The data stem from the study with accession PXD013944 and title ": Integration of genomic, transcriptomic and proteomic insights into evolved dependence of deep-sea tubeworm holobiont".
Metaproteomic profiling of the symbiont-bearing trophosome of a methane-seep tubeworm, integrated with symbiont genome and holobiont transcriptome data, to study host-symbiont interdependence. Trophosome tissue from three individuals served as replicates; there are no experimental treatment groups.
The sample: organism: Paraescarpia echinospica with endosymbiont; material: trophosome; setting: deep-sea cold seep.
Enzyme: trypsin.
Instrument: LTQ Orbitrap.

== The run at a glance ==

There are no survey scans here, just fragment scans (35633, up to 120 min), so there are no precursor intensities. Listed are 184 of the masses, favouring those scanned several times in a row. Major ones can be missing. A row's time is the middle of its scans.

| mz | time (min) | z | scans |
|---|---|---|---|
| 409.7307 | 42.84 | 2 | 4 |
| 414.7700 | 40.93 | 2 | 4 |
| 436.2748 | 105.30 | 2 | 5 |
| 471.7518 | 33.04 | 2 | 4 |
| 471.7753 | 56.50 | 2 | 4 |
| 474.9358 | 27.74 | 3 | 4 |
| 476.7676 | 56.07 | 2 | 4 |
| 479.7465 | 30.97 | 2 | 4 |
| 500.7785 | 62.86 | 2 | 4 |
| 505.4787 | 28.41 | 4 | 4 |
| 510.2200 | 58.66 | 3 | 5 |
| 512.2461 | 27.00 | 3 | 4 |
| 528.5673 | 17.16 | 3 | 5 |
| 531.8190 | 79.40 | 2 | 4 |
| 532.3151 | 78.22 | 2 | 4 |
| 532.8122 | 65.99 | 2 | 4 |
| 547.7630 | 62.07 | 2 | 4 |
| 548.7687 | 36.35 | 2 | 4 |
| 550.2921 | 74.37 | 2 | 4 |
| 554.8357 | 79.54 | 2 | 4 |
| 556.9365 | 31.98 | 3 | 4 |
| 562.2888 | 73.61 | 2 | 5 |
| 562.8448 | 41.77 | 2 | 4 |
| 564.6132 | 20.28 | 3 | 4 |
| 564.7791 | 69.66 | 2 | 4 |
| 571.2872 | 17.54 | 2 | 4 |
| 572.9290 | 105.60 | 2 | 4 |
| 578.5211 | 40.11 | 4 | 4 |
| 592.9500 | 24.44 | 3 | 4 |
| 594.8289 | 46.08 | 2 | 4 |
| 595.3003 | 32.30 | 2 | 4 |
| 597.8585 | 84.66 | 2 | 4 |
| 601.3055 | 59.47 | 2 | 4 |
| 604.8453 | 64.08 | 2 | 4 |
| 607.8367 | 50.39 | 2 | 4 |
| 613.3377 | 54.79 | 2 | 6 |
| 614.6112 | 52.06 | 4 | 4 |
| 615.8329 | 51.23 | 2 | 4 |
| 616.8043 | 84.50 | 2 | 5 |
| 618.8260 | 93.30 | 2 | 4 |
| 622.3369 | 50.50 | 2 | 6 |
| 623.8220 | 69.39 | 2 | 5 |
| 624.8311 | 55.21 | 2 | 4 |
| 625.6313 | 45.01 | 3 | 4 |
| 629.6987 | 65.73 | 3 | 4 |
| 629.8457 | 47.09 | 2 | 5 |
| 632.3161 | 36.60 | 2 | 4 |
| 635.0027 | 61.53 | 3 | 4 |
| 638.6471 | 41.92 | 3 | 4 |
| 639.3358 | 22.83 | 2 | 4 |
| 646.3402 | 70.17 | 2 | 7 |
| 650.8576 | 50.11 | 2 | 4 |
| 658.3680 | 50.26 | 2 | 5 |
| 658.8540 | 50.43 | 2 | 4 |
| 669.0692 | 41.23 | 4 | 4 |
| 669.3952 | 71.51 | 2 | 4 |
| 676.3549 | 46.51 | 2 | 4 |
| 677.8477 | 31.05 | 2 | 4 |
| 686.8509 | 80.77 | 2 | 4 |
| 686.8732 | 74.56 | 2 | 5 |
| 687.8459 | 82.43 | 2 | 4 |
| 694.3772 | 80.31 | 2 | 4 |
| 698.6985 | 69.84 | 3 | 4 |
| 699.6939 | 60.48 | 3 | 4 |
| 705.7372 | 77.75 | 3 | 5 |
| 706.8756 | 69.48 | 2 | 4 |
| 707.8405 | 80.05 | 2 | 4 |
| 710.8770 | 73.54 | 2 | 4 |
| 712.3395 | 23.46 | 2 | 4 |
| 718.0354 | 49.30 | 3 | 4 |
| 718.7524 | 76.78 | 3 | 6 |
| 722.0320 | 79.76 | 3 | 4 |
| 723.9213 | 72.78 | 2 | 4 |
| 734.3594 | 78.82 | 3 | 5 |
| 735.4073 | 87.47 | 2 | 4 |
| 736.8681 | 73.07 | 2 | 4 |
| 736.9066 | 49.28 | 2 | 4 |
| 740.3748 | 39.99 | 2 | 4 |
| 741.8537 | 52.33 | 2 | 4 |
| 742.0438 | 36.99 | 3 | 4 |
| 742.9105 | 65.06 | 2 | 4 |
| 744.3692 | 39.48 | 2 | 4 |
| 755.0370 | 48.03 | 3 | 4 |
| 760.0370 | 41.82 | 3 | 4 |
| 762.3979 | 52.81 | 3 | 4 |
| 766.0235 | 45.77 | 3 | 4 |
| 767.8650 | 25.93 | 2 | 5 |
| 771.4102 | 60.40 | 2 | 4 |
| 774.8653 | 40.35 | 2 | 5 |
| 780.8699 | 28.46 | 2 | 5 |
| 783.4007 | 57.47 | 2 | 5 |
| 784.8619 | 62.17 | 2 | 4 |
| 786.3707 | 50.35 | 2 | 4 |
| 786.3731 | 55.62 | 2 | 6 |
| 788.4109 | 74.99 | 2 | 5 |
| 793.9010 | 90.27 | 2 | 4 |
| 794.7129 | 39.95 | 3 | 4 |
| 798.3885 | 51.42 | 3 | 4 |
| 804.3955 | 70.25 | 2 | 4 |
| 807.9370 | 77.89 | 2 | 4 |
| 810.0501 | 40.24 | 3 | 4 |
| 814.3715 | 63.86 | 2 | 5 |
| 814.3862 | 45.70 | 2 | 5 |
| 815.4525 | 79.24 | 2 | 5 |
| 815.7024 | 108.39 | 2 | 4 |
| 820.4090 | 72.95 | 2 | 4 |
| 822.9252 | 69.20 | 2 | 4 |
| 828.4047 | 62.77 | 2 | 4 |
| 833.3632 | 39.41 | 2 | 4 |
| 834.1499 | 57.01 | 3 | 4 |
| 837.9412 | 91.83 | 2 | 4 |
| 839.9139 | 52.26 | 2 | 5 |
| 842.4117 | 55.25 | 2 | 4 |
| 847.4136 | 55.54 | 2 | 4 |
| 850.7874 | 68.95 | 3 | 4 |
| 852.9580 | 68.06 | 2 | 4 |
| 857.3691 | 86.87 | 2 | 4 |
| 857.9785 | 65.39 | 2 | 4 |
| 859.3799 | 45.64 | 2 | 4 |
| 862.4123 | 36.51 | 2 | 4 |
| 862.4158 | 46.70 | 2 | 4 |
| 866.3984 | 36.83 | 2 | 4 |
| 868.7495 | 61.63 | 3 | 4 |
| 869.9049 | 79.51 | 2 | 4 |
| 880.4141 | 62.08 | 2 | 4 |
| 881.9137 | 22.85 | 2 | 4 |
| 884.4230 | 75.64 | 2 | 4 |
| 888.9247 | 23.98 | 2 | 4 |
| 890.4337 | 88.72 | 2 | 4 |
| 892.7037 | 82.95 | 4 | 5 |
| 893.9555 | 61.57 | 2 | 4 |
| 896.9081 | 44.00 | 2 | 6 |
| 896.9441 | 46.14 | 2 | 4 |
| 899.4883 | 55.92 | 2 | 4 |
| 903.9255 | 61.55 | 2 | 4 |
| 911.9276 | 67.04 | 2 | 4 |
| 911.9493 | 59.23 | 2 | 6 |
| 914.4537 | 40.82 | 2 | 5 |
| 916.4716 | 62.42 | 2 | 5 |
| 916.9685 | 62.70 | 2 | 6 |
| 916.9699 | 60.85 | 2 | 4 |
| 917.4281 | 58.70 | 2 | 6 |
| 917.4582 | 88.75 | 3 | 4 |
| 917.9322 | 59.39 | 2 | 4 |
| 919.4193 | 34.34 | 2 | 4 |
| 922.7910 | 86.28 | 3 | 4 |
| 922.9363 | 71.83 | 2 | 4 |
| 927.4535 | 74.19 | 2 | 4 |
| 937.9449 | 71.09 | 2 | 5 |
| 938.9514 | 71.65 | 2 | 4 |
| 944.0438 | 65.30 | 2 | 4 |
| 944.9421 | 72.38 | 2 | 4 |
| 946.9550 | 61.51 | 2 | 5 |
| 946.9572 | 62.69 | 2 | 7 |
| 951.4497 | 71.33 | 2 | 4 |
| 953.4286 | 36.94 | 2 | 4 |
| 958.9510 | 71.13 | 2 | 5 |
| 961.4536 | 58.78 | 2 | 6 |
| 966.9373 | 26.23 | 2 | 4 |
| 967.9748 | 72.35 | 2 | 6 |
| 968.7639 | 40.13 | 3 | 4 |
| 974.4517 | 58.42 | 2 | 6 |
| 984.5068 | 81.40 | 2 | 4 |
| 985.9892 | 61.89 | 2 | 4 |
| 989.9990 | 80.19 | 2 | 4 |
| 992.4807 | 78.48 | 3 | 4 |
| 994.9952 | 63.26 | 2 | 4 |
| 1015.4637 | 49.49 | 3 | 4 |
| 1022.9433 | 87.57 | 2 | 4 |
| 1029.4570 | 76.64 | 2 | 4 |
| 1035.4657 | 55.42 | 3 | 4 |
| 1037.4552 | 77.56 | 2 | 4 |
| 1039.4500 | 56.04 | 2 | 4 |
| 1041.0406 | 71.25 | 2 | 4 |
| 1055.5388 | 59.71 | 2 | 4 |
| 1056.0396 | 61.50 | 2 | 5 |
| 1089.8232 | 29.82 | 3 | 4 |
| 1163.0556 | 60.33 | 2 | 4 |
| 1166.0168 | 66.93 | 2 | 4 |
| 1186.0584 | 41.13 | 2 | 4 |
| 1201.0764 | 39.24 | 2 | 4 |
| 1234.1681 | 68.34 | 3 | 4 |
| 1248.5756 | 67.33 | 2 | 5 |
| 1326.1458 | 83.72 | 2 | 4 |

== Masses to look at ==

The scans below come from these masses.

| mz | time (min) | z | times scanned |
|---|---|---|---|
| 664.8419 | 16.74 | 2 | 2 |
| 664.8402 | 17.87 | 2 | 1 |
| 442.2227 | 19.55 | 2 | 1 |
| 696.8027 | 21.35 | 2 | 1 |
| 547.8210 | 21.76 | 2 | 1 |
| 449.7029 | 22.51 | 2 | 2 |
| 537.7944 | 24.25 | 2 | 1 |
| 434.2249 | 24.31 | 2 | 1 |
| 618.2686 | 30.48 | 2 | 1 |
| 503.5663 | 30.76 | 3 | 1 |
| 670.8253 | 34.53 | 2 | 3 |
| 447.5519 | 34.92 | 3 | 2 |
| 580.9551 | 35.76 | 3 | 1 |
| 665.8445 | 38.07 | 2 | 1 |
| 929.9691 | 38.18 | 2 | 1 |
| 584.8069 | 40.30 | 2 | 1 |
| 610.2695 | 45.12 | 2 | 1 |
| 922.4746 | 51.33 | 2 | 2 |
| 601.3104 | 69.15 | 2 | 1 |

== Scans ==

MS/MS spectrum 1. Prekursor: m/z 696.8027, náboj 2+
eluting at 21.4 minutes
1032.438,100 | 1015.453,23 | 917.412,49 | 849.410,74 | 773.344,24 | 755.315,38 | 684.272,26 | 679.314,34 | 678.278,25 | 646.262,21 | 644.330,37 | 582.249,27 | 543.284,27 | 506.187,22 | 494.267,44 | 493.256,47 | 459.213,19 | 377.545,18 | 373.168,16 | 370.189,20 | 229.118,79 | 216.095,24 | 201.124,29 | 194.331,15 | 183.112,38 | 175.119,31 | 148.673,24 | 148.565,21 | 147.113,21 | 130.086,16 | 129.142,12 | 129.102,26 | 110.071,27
Peptide: LDMDGSETGHAMK as its M+1 isotope
Confidence: 0.90
Ions assigned:
  147.113 y1
  644.330 y6
  917.412 y9
  459.213 y9++
  1032.438 y10
  582.249 y11++
  229.118 b2
  129.102 y1-H2O
  130.086 y1-NH3
  201.124 a2
  110.071 immonium H

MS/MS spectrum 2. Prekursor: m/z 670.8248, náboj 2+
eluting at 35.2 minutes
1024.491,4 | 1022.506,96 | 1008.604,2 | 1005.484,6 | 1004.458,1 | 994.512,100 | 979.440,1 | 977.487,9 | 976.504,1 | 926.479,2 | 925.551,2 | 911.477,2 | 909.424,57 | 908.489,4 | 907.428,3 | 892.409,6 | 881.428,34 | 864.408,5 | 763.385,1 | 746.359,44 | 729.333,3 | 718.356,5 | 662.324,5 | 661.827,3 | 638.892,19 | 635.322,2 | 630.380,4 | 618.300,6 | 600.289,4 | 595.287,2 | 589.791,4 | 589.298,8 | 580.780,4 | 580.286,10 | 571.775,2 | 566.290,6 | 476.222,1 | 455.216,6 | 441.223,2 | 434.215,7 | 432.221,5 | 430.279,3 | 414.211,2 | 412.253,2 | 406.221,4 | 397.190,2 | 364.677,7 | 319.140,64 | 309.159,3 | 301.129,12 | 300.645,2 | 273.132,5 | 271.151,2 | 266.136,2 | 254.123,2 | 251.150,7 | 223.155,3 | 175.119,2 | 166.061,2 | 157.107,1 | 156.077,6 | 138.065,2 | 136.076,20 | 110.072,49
Peptide: RNYPSQYLHY
Confidence: 0.99
Ions assigned:
  319.140 y2
  432.221 y3
  595.287 y4
  907.428 y7
  271.151 b2
  434.215 b3
  618.300 b5
  746.359 b6
  909.424 b7
  455.216 b7++
  1022.506 b8
  580.286 b9++
  301.129 y2-H2O
  414.211 y3-H2O
  254.123 b2-NH3
  600.289 b5-H2O
  300.645 b5-H2O++
  729.333 b6-NH3
  364.677 b6-H2O++
  1005.484 b8-NH3
  571.775 b9-NH3++
  406.221 a3
  881.428 a7
  994.512 a8
  223.155 internal LH-CO
  251.150 internal LH
  589.298 internal PSQYL
  110.072 immonium H
  136.076 immonium Y

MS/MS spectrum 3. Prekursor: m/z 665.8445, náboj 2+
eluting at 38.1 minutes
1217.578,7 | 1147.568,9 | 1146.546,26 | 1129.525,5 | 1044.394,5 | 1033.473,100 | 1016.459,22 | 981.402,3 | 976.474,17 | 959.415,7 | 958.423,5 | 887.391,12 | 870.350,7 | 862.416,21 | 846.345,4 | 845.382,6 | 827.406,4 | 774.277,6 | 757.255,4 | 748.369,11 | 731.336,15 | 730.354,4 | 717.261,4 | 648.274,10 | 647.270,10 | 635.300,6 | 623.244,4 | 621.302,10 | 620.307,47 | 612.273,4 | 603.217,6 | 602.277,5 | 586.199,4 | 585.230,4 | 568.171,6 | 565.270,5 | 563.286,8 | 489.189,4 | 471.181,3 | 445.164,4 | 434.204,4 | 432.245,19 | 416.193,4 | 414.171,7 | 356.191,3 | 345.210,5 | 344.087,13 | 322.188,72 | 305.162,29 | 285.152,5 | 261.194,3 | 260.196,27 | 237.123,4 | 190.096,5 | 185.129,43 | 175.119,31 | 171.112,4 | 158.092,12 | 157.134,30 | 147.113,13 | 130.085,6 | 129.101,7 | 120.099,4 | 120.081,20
Peptide: LAIGNNQGMGDIK
Confidence: 0.99
Ions assigned:
  147.113 y1
  260.196 y2
  432.245 y4
  563.286 y5
  620.307 y6
  748.369 y7
  862.416 y8
  1033.473 y10
  1146.546 y11
  185.129 b2
  129.101 y1-H2O
  130.085 y1-NH3
  730.354 y7-H2O
  731.336 y7-NH3
  845.382 y8-NH3
  959.415 y9-NH3
  1016.459 y10-NH3
  1129.525 y11-NH3
  565.270 y11-NH3++
  157.134 a2
  171.112 internal IG
  356.191 internal AIGN
  414.171 internal GNNQ

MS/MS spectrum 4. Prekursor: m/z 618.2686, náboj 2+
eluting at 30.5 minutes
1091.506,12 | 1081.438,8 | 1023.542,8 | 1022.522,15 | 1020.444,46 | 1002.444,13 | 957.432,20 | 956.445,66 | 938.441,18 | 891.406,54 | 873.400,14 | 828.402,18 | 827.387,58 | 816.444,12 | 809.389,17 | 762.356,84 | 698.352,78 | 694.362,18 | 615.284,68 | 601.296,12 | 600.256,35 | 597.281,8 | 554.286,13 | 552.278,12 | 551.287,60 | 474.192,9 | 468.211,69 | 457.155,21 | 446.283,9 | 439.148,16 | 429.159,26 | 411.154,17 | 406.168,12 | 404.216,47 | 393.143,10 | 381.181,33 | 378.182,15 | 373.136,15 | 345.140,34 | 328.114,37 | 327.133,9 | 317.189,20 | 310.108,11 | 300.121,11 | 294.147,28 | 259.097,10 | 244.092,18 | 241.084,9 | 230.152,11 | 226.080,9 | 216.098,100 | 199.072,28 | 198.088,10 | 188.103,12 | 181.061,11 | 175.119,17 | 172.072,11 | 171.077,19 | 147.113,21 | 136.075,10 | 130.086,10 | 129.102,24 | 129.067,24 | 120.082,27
Peptide: TNEEFFSSM(+15.99)K
Confidence: 0.99
Ions assigned:
  147.113 y1
  294.147 y2
  381.181 y3
  468.211 y4
  615.284 y5
  762.356 y6
  891.406 y7
  1020.444 y8
  216.098 b2
  345.140 b3
  474.192 b4
  129.102 y1-H2O
  130.086 y1-NH3
  230.152 y2-CH4SO
  404.216 y4-CH4SO
  551.287 y5-CH4SO
  597.281 y5-H2O
  698.352 y6-CH4SO
  198.088 b2-H2O
  199.072 b2-NH3
  327.133 b3-H2O
  328.114 b3-NH3
  457.155 b4-NH3
  188.103 a2
  244.092 internal NE
  373.136 internal NEE
  120.082 immonium F

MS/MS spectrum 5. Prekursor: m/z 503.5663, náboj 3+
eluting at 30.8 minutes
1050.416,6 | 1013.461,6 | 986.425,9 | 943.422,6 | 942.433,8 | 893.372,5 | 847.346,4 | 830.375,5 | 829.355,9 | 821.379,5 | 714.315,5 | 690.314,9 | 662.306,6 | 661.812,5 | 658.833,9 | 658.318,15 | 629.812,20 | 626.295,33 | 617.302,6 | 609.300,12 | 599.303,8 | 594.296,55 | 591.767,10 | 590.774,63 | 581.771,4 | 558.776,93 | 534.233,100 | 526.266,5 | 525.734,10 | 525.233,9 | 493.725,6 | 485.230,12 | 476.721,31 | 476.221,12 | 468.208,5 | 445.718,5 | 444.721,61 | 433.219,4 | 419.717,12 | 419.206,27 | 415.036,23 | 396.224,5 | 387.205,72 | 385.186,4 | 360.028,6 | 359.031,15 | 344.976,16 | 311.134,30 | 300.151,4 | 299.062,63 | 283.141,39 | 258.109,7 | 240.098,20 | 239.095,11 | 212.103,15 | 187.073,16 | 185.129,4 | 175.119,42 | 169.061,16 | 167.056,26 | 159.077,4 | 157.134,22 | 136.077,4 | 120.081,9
Peptide: EGAAIDDFM(+15.99)RPDR
Confidence: 0.99
Ions assigned:
  175.119 y1
  387.205 y3
  419.206 y6++
  476.721 y7++
  534.233 y8++
  590.774 y9++
  626.295 y10++
  661.812 y11++
  690.314 y12++
  187.073 b2
  258.109 b3
  444.721 y7-CH4SO++
  468.208 y7-NH3++
  525.233 y8-H2O++
  558.776 y9-CH4SO++
  581.771 y9-H2O++
  594.296 y10-CH4SO++
  629.812 y11-CH4SO++
  169.061 b2-H2O
  240.098 b3-H2O
  311.134 b4-H2O
  159.077 a2
  157.134 internal AI-CO
  185.129 internal AI
  120.081 immonium F
  525.734 y8-H2O++ isotope

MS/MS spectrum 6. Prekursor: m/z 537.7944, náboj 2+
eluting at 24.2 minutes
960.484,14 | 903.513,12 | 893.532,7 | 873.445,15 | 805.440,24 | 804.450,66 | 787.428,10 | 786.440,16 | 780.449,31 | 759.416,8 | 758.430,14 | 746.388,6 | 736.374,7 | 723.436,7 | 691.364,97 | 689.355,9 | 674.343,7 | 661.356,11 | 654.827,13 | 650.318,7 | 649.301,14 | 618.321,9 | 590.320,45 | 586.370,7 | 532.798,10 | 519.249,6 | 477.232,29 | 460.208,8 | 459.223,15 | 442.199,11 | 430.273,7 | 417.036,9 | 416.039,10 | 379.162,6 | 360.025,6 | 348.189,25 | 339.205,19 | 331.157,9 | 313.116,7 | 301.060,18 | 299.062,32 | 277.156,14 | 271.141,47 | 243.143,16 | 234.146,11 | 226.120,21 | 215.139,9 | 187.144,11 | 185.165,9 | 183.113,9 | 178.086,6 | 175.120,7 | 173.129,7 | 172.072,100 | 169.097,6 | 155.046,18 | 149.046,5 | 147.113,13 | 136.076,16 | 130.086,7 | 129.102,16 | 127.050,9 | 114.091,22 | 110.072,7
Peptide: GNVITIENSK
Confidence: 0.99
Ions assigned:
  147.113 y1
  234.146 y2
  348.189 y3
  477.232 y4
  590.320 y5
  691.364 y6
  804.450 y7
  903.513 y8
  172.072 b2
  271.141 b3
  129.102 y1-H2O
  130.086 y1-NH3
  459.223 y4-H2O
  460.208 y4-NH3
  674.343 y6-NH3
  786.440 y7-H2O
  787.428 y7-NH3
  155.046 b2-NH3
  243.143 a3
  187.144 internal IT-CO
  215.139 internal IT

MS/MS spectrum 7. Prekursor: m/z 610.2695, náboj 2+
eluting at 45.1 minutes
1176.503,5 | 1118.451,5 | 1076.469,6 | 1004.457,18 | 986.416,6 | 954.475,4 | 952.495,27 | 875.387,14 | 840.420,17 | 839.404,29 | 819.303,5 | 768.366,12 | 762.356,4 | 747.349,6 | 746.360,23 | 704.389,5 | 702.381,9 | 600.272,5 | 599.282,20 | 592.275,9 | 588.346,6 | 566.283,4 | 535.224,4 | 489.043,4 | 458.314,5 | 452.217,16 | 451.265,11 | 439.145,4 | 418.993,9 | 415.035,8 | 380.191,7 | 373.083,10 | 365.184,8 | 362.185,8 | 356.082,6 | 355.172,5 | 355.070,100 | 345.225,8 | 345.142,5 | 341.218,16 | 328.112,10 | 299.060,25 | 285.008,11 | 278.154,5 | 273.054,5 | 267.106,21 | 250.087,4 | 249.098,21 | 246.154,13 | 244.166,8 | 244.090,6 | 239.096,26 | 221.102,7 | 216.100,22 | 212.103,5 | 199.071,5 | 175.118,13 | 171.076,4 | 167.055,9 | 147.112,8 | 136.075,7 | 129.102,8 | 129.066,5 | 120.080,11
Against scan 4, this peptide measures about 16.00 Da lighter. Shared peaks include scan 4's b2, b3 and y1. Moved by the same mass: that scan's y2 to 278.154, y3 to 365.184, y4 to 452.217, y5 to 599.282, y6 to 746.360.
Peptide: TNEEFFSSMK
Confidence: 0.99
Ions assigned:
  147.112 y1
  278.154 y2
  365.184 y3
  452.217 y4
  599.282 y5
  746.360 y6
  875.387 y7
  1004.457 y8
  216.100 b2
  345.142 b3
  129.102 y1-H2O
  986.416 y8-H2O
  199.071 b2-NH3
  328.112 b3-NH3
  120.080 immonium F

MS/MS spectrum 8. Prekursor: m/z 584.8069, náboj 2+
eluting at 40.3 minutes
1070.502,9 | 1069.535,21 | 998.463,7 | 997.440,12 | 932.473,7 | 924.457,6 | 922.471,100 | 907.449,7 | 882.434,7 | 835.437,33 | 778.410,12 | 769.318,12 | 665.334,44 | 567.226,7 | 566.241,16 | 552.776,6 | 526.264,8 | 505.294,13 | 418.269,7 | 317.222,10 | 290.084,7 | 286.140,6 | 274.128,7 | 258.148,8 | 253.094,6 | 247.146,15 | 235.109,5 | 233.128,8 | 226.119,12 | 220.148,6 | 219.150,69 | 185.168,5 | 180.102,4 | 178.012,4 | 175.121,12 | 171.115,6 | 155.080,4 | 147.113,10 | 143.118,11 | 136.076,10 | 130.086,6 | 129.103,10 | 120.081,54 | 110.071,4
Peptide: VFSGIC(+57.02)STGLK
Confidence: 0.99
Ions assigned:
  147.113 y1
  317.222 y3
  418.269 y4
  505.294 y5
  665.334 y6
  778.410 y7
  835.437 y8
  922.471 y9
  1069.535 y10
  247.146 b2
  129.103 y1-H2O
  130.086 y1-NH3
  526.264 y10-H2O++
  219.150 a2
  143.118 internal GI-CO
  171.115 internal GI
  235.109 internal FS
  258.148 internal SGI
  120.081 immonium F

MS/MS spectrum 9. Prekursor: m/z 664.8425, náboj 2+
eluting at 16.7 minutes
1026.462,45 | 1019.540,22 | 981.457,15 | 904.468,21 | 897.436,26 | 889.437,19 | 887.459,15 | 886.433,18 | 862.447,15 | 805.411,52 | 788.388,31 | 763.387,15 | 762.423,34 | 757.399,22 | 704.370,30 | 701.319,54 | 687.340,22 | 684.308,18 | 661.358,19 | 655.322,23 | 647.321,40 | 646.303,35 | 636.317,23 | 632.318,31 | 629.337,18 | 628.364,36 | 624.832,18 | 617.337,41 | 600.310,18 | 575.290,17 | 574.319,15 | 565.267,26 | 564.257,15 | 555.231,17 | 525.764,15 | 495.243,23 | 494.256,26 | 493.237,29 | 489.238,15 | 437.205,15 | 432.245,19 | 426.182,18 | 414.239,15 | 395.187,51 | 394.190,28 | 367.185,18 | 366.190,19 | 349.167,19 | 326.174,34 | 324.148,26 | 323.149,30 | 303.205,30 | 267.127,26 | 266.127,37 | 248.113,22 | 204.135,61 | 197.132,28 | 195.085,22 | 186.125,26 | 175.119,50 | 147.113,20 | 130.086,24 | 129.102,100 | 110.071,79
Peptide: KAENEEPVEVGK
Confidence: 0.99
Ions assigned:
  147.113 y1
  204.135 y2
  303.205 y3
  432.245 y4
  628.364 y6
  757.399 y7
  565.267 y10++
  701.319 b6
  897.436 b8
  1026.462 b9
  129.102 y1-H2O
  130.086 y1-NH3
  186.125 y2-H2O
  414.239 y4-H2O
  555.231 b5-NH3
  326.174 internal EPV

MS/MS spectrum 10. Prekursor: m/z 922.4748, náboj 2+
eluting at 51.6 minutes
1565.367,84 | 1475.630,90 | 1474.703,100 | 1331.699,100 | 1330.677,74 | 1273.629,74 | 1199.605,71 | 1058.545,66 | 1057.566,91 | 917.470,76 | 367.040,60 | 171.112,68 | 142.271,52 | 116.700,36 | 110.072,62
Peptide: VAVVGSGPAGMAC(+57.02)AQQLAR as its M+1 isotope
Confidence: 0.60
Ions assigned:
  917.470 y8
  1273.629 y12
  1474.703 y15
  171.112 b2

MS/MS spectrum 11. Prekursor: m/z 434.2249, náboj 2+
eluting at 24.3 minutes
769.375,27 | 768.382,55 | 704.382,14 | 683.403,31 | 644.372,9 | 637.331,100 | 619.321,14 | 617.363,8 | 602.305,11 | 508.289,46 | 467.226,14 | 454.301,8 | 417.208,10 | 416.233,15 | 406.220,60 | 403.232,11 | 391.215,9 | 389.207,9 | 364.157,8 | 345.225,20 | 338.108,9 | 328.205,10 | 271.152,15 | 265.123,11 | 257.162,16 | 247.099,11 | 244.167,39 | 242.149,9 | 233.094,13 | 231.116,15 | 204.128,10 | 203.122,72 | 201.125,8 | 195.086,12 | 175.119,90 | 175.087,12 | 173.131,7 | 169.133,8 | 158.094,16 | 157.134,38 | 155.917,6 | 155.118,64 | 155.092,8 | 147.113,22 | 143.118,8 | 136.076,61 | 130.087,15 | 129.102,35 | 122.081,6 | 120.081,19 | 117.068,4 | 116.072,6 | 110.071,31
Peptide: VMEYAVR
Confidence: 0.98
Ions assigned:
  175.119 y1
  345.225 y3
  508.289 y4
  637.331 y5
  231.116 b2
  158.094 y1-NH3
  257.162 y2-NH3
  619.321 y5-H2O
  203.122 a2
  136.076 immonium Y

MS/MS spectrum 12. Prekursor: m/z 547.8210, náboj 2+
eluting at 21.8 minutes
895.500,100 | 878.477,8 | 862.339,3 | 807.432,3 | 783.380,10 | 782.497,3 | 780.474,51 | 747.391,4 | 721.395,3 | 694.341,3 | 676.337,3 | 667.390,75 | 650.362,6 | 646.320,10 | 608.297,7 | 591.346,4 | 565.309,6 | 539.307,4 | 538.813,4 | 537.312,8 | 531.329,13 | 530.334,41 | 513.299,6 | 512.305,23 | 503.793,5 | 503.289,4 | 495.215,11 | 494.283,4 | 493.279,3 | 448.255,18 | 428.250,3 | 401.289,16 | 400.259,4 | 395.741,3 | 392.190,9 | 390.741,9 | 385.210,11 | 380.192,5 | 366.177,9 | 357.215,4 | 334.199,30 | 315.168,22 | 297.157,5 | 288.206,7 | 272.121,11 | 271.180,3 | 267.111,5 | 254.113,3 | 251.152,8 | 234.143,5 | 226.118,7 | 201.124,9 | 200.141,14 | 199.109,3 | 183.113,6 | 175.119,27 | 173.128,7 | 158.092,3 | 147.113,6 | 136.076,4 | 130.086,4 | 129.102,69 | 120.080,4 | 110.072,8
Peptide: AKDLHELLR
Confidence: 0.99
Ions assigned:
  175.119 y1
  288.206 y2
  401.289 y3
  530.334 y4
  667.390 y5
  334.199 y5++
  780.474 y6
  390.741 y6++
  895.500 y7
  448.255 y7++
  512.305 y8++
  200.141 b2
  315.168 b3
  428.250 b4
  565.309 b5
  807.432 b7
  158.092 y1-NH3
  271.180 y2-NH3
  513.299 y4-NH3
  650.362 y5-NH3
  878.477 y7-NH3
  503.793 y8-NH3++
  183.113 b2-NH3
  297.157 b3-H2O
  676.337 b6-H2O
  400.259 a4
  537.312 a5
  538.813 precursor-H2O++
  539.307 precursor-NH3++
  251.152 internal LH
  267.111 internal HE
  357.215 internal KDL
  366.177 internal DLH
  380.192 internal LHE
  493.279 internal LHEL
  110.072 immonium H

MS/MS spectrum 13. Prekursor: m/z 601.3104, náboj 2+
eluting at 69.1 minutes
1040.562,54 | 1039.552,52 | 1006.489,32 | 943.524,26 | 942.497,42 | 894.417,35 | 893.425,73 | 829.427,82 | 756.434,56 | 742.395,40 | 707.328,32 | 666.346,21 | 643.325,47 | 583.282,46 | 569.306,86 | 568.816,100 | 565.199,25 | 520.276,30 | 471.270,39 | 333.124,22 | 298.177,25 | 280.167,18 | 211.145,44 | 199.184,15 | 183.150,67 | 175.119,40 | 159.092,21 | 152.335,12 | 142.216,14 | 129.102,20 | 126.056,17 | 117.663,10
Peptide: unidentified

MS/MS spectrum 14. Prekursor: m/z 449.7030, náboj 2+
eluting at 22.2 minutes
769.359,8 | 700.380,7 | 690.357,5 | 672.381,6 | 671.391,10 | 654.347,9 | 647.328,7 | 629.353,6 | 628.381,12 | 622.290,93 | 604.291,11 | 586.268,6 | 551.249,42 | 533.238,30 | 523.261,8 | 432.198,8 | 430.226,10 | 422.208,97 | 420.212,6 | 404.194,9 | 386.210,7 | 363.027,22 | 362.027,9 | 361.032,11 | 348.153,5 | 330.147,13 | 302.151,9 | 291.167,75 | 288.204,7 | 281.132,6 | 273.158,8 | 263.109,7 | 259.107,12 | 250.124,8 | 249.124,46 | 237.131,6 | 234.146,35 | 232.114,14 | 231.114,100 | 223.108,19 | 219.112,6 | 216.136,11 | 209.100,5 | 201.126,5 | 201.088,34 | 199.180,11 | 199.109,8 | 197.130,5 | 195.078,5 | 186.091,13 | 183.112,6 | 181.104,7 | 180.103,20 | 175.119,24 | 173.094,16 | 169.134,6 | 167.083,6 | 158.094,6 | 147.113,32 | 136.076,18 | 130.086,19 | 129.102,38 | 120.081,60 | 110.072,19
Peptide: EFAEMGSK
Confidence: 0.99
Ions assigned:
  147.113 y1
  234.146 y2
  291.167 y3
  422.208 y4
  551.249 y5
  622.290 y6
  769.359 y7
  348.153 b3
  129.102 y1-H2O
  130.086 y1-NH3
  216.136 y2-H2O
  273.158 y3-H2O
  404.194 y4-H2O
  533.238 y5-H2O
  259.107 b2-H2O
  330.147 b3-H2O
  249.124 a2
  173.094 internal AE-CO
  201.088 internal AE
  219.112 internal FA
  120.081 immonium F

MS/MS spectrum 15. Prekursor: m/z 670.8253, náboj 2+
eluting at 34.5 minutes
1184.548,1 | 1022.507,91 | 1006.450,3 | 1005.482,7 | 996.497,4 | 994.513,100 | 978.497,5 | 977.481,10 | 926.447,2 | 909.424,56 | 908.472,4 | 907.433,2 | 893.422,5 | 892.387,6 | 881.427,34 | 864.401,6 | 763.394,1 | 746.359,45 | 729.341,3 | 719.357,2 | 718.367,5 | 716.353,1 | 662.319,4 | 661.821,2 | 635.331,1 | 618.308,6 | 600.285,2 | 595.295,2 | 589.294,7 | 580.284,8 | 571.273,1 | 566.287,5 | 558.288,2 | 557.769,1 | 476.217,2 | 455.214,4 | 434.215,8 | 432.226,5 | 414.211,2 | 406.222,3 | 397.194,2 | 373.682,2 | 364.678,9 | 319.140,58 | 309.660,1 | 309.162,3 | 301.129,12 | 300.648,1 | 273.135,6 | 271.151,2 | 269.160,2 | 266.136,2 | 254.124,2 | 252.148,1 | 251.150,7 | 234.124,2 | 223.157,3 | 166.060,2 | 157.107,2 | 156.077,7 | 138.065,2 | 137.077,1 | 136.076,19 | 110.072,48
Same precursor as scan 2. Shared peaks include that scan's b7, b7++, b8, b9++, y2, y3, y4 and y7.
Peptide: RNYPSQYLHY
Confidence: 0.99
Ions assigned:
  319.140 y2
  432.226 y3
  595.295 y4
  907.433 y7
  1184.548 y9
  271.151 b2
  434.215 b3
  618.308 b5
  746.359 b6
  373.682 b6++
  909.424 b7
  455.214 b7++
  1022.507 b8
  580.284 b9++
  301.129 y2-H2O
  414.211 y3-H2O
  254.124 b2-NH3
  600.285 b5-H2O
  300.648 b5-H2O++
  729.341 b6-NH3
  364.678 b6-H2O++
  892.387 b7-NH3
  1005.482 b8-NH3
  571.273 b9-H2O++
  406.222 a3
  718.367 a6
  881.427 a7
  994.513 a8
  661.821 precursor-H2O++
  662.319 precursor-NH3++
  223.157 internal LH-CO
  251.150 internal LH
  476.217 internal YPSQ
  589.294 internal PSQYL
  110.072 immonium H
  136.076 immonium Y
  137.077 immonium Y isotope

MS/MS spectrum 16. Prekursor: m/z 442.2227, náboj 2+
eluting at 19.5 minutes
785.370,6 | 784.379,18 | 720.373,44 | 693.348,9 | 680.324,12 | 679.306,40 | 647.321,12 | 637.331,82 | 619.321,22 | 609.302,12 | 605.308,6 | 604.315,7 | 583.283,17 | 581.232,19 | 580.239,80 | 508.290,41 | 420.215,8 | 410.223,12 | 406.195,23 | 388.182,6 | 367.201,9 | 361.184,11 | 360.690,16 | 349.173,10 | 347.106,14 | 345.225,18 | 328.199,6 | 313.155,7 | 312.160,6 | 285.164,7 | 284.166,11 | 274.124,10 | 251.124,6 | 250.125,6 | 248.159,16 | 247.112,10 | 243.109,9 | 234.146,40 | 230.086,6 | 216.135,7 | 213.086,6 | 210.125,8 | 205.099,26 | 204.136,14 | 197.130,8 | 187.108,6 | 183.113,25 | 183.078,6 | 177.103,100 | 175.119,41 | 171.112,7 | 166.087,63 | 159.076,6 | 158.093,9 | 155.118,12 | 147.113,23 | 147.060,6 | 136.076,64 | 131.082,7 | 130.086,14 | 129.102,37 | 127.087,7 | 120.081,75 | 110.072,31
Against scan 11, the neutral mass is about 16.00 Da heavier. Shared peaks include scan 11's y1, y3, y4 and y5. Shifted by that mass: scan 11's b2 to 247.112.
Peptide: VM(+15.99)EYAVR
Confidence: 0.99
Ions assigned:
  175.119 y1
  345.225 y3
  508.290 y4
  637.331 y5
  247.112 b2
  158.093 y1-NH3
  328.199 y3-NH3
  619.321 y5-H2O
  720.373 y6-CH4SO
  183.113 b2-CH4SO
  410.223 precursor-CH4SO++
  136.076 immonium Y

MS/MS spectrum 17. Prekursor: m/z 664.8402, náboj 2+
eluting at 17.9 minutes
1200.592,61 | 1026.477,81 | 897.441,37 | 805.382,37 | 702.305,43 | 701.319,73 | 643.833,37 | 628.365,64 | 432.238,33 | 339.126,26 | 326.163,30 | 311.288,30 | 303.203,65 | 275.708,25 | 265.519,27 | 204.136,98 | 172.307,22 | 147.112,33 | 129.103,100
Same precursor as scan 9. Shared peaks include that scan's b6, b8, b9, y1, y2, y3, y4 and y6.
Peptide: KAENEEPVEVGK
Confidence: 0.99
Ions assigned:
  147.112 y1
  204.136 y2
  303.203 y3
  432.238 y4
  628.365 y6
  1200.592 y11
  701.319 b6
  897.441 b8
  1026.477 b9
  129.103 y1-H2O

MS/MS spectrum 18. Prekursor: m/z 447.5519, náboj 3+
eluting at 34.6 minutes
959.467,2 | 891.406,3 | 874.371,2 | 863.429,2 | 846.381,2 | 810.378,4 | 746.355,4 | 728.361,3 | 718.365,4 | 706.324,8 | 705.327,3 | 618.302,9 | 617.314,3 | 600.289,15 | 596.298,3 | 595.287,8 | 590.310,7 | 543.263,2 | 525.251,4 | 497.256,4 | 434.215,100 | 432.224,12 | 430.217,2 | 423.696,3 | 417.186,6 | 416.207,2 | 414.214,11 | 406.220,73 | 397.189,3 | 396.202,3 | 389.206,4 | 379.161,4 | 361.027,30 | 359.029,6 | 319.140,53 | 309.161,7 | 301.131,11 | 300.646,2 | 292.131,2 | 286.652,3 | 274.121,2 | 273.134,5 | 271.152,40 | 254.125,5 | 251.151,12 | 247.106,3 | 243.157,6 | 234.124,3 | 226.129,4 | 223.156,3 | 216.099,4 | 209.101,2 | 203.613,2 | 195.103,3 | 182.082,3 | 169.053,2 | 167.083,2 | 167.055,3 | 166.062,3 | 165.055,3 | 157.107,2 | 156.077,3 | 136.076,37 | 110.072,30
The same neutral mass as scan 2, in a different charge state. The peaks in common include scan 2's b2, b3, b5, b6, y2, y3 and y4.
Peptide: RNYPSQYLHY
Confidence: 0.99
Ions assigned:
  182.082 y1
  319.140 y2
  432.224 y3
  595.287 y4
  810.378 y6
  271.152 b2
  434.215 b3
  618.302 b5
  746.355 b6
  301.131 y2-H2O
  414.214 y3-H2O
  706.324 y5-NH3
  254.125 b2-NH3
  416.207 b3-H2O
  417.186 b3-NH3
  600.289 b5-H2O
  300.646 b5-H2O++
  891.406 b7-H2O
  243.157 a2
  406.220 a3
  718.365 a6
  216.099 internal SQ
  223.156 internal LH-CO
  251.151 internal LH
  292.131 internal QY
  379.161 internal SQY
  110.072 immonium H
  136.076 immonium Y

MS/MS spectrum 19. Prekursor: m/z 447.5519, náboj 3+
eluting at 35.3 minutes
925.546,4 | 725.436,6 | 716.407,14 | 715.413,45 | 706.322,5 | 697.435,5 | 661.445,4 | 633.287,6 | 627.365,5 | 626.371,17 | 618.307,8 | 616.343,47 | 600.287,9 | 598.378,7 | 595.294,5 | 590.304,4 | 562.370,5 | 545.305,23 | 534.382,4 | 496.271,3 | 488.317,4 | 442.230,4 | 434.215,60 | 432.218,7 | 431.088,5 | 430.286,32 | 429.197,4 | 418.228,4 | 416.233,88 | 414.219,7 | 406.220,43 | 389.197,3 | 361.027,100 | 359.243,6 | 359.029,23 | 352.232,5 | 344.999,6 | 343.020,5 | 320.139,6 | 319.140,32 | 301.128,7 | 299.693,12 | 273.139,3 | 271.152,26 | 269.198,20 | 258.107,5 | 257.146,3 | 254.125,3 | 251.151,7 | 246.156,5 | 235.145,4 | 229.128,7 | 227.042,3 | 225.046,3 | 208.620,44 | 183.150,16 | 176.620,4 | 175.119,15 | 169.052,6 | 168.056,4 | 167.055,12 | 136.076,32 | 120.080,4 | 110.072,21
Same precursor as scan 18. Shared peaks include that scan's b2, b3, b5, y2, y3 and y4.
Peptide: RNYPSQYLHY
Confidence: 0.99
Ions assigned:
  319.140 y2
  432.218 y3
  595.294 y4
  271.152 b2
  434.215 b3
  618.307 b5
  301.128 y2-H2O
  706.322 y5-NH3
  254.125 b2-NH3
  600.287 b5-H2O
  406.220 a3
  590.304 a5
  110.072 immonium H
  136.076 immonium Y

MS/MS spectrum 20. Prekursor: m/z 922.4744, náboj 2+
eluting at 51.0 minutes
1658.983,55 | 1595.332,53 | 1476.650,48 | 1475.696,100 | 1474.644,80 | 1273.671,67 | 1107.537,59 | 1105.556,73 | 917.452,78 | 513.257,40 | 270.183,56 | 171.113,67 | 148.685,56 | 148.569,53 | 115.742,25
Peptide: VAVVGSGPAGMAC(+57.02)AQQLAR as its M+1 isotope
Confidence: 0.60
Ions assigned:
  917.452 y8
  171.113 b2
  270.183 b3

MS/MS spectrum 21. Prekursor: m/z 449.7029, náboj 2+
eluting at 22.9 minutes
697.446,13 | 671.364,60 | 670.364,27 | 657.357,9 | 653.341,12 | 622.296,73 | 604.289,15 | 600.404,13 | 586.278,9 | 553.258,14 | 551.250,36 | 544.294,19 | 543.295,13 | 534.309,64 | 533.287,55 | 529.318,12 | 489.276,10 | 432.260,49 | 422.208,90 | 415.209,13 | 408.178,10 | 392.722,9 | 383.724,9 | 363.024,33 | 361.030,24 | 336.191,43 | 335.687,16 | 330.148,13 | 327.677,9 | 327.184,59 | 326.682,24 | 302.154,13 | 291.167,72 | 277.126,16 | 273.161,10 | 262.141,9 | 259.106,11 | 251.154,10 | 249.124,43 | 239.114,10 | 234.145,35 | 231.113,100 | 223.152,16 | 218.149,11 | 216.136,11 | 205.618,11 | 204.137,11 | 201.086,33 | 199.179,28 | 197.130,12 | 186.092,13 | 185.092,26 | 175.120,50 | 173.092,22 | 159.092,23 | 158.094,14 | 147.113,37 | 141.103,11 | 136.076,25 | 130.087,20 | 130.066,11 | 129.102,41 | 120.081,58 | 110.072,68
The same precursor as scan 14. Shared peaks include that scan's y1, y2, y3, y4 and y5.
Peptide: EFAEMGSK
Confidence: 0.99
Ions assigned:
  147.113 y1
  234.145 y2
  291.167 y3
  422.208 y4
  551.250 y5
  129.102 y1-H2O
  130.087 y1-NH3
  216.136 y2-H2O
  259.106 b2-H2O
  330.148 b3-H2O
  249.124 a2
  120.081 immonium F

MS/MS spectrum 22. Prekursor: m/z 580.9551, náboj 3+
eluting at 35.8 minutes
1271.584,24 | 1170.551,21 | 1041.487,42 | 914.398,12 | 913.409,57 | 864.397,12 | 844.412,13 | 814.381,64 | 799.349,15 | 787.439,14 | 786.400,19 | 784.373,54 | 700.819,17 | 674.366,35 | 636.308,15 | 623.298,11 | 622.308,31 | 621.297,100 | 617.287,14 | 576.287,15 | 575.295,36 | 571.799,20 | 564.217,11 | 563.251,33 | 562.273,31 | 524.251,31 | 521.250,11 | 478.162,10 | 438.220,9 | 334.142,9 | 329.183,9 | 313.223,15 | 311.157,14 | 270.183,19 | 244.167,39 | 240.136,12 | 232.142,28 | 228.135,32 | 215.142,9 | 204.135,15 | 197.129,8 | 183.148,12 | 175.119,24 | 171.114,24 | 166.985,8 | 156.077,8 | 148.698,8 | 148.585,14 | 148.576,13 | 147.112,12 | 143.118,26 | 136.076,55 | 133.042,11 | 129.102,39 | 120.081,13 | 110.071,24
Peptide: LGGLETEKEYPYEGR
Confidence: 0.99
Ions assigned:
  175.119 y1
  232.142 y2
  524.251 y4
  621.297 y5
  311.157 y5++
  784.373 y6
  913.409 y7
  1041.487 y8
  521.250 y8++
  1170.551 y9
  1271.584 y10
  636.308 y10++
  700.819 y11++
  814.381 y14++
  171.114 b2
  228.135 b3
  143.118 a2
  136.076 immonium Y

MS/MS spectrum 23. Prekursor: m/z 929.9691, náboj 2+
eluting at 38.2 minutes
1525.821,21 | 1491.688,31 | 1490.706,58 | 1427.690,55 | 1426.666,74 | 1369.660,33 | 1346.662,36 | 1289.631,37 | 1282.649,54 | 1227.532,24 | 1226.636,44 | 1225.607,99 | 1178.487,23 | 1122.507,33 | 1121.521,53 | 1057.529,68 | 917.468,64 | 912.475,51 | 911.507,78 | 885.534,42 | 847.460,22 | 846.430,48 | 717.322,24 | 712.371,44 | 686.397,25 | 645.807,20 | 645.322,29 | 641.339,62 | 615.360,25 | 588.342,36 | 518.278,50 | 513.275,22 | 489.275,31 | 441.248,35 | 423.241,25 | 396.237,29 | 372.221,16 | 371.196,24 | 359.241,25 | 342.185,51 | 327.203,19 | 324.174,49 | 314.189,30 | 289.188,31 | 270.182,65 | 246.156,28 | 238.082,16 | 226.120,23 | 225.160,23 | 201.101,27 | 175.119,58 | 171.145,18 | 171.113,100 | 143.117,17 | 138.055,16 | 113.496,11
Peptide: VAVVGSGPAGM(+15.99)AC(+57.02)AQQLAR
Confidence: 0.99
Ions assigned:
  175.119 y1
  246.156 y2
  359.241 y3
  615.360 y5
  686.397 y6
  846.430 y7
  917.468 y8
  1121.521 y10
  1490.706 y15
  171.113 b2
  270.182 b3
  1057.529 y10-CH4SO
  1225.607 y12-CH4SO
  1369.660 y14-CH4SO
  143.117 a2
  226.120 internal GPA
  327.203 internal AVVG
  441.248 internal AQQL

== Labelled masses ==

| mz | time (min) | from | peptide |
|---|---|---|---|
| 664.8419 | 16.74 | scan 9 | KAENEEPVEVGK |
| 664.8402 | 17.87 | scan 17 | KAENEEPVEVGK |
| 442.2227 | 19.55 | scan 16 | VM(+15.99)EYAVR |
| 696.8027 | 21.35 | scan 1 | LDMDGSETGHAMK as its M+1 isotope |
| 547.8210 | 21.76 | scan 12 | AKDLHELLR |
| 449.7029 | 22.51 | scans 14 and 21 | EFAEMGSK |
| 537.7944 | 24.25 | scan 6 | GNVITIENSK |
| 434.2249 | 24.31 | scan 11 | VMEYAVR |
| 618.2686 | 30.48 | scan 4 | TNEEFFSSM(+15.99)K |
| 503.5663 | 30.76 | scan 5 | EGAAIDDFM(+15.99)RPDR |
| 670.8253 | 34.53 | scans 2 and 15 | RNYPSQYLHY |
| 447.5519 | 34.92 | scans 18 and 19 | RNYPSQYLHY |
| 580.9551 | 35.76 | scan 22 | LGGLETEKEYPYEGR |
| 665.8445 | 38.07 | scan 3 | LAIGNNQGMGDIK |
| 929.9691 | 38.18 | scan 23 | VAVVGSGPAGM(+15.99)AC(+57.02)AQQLAR |
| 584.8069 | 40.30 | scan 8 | VFSGIC(+57.02)STGLK |
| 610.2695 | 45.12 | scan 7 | TNEEFFSSMK |
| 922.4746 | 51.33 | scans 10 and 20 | VAVVGSGPAGMAC(+57.02)AQQLAR as its M+1 isotope (uncertain) |
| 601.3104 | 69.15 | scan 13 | unassigned |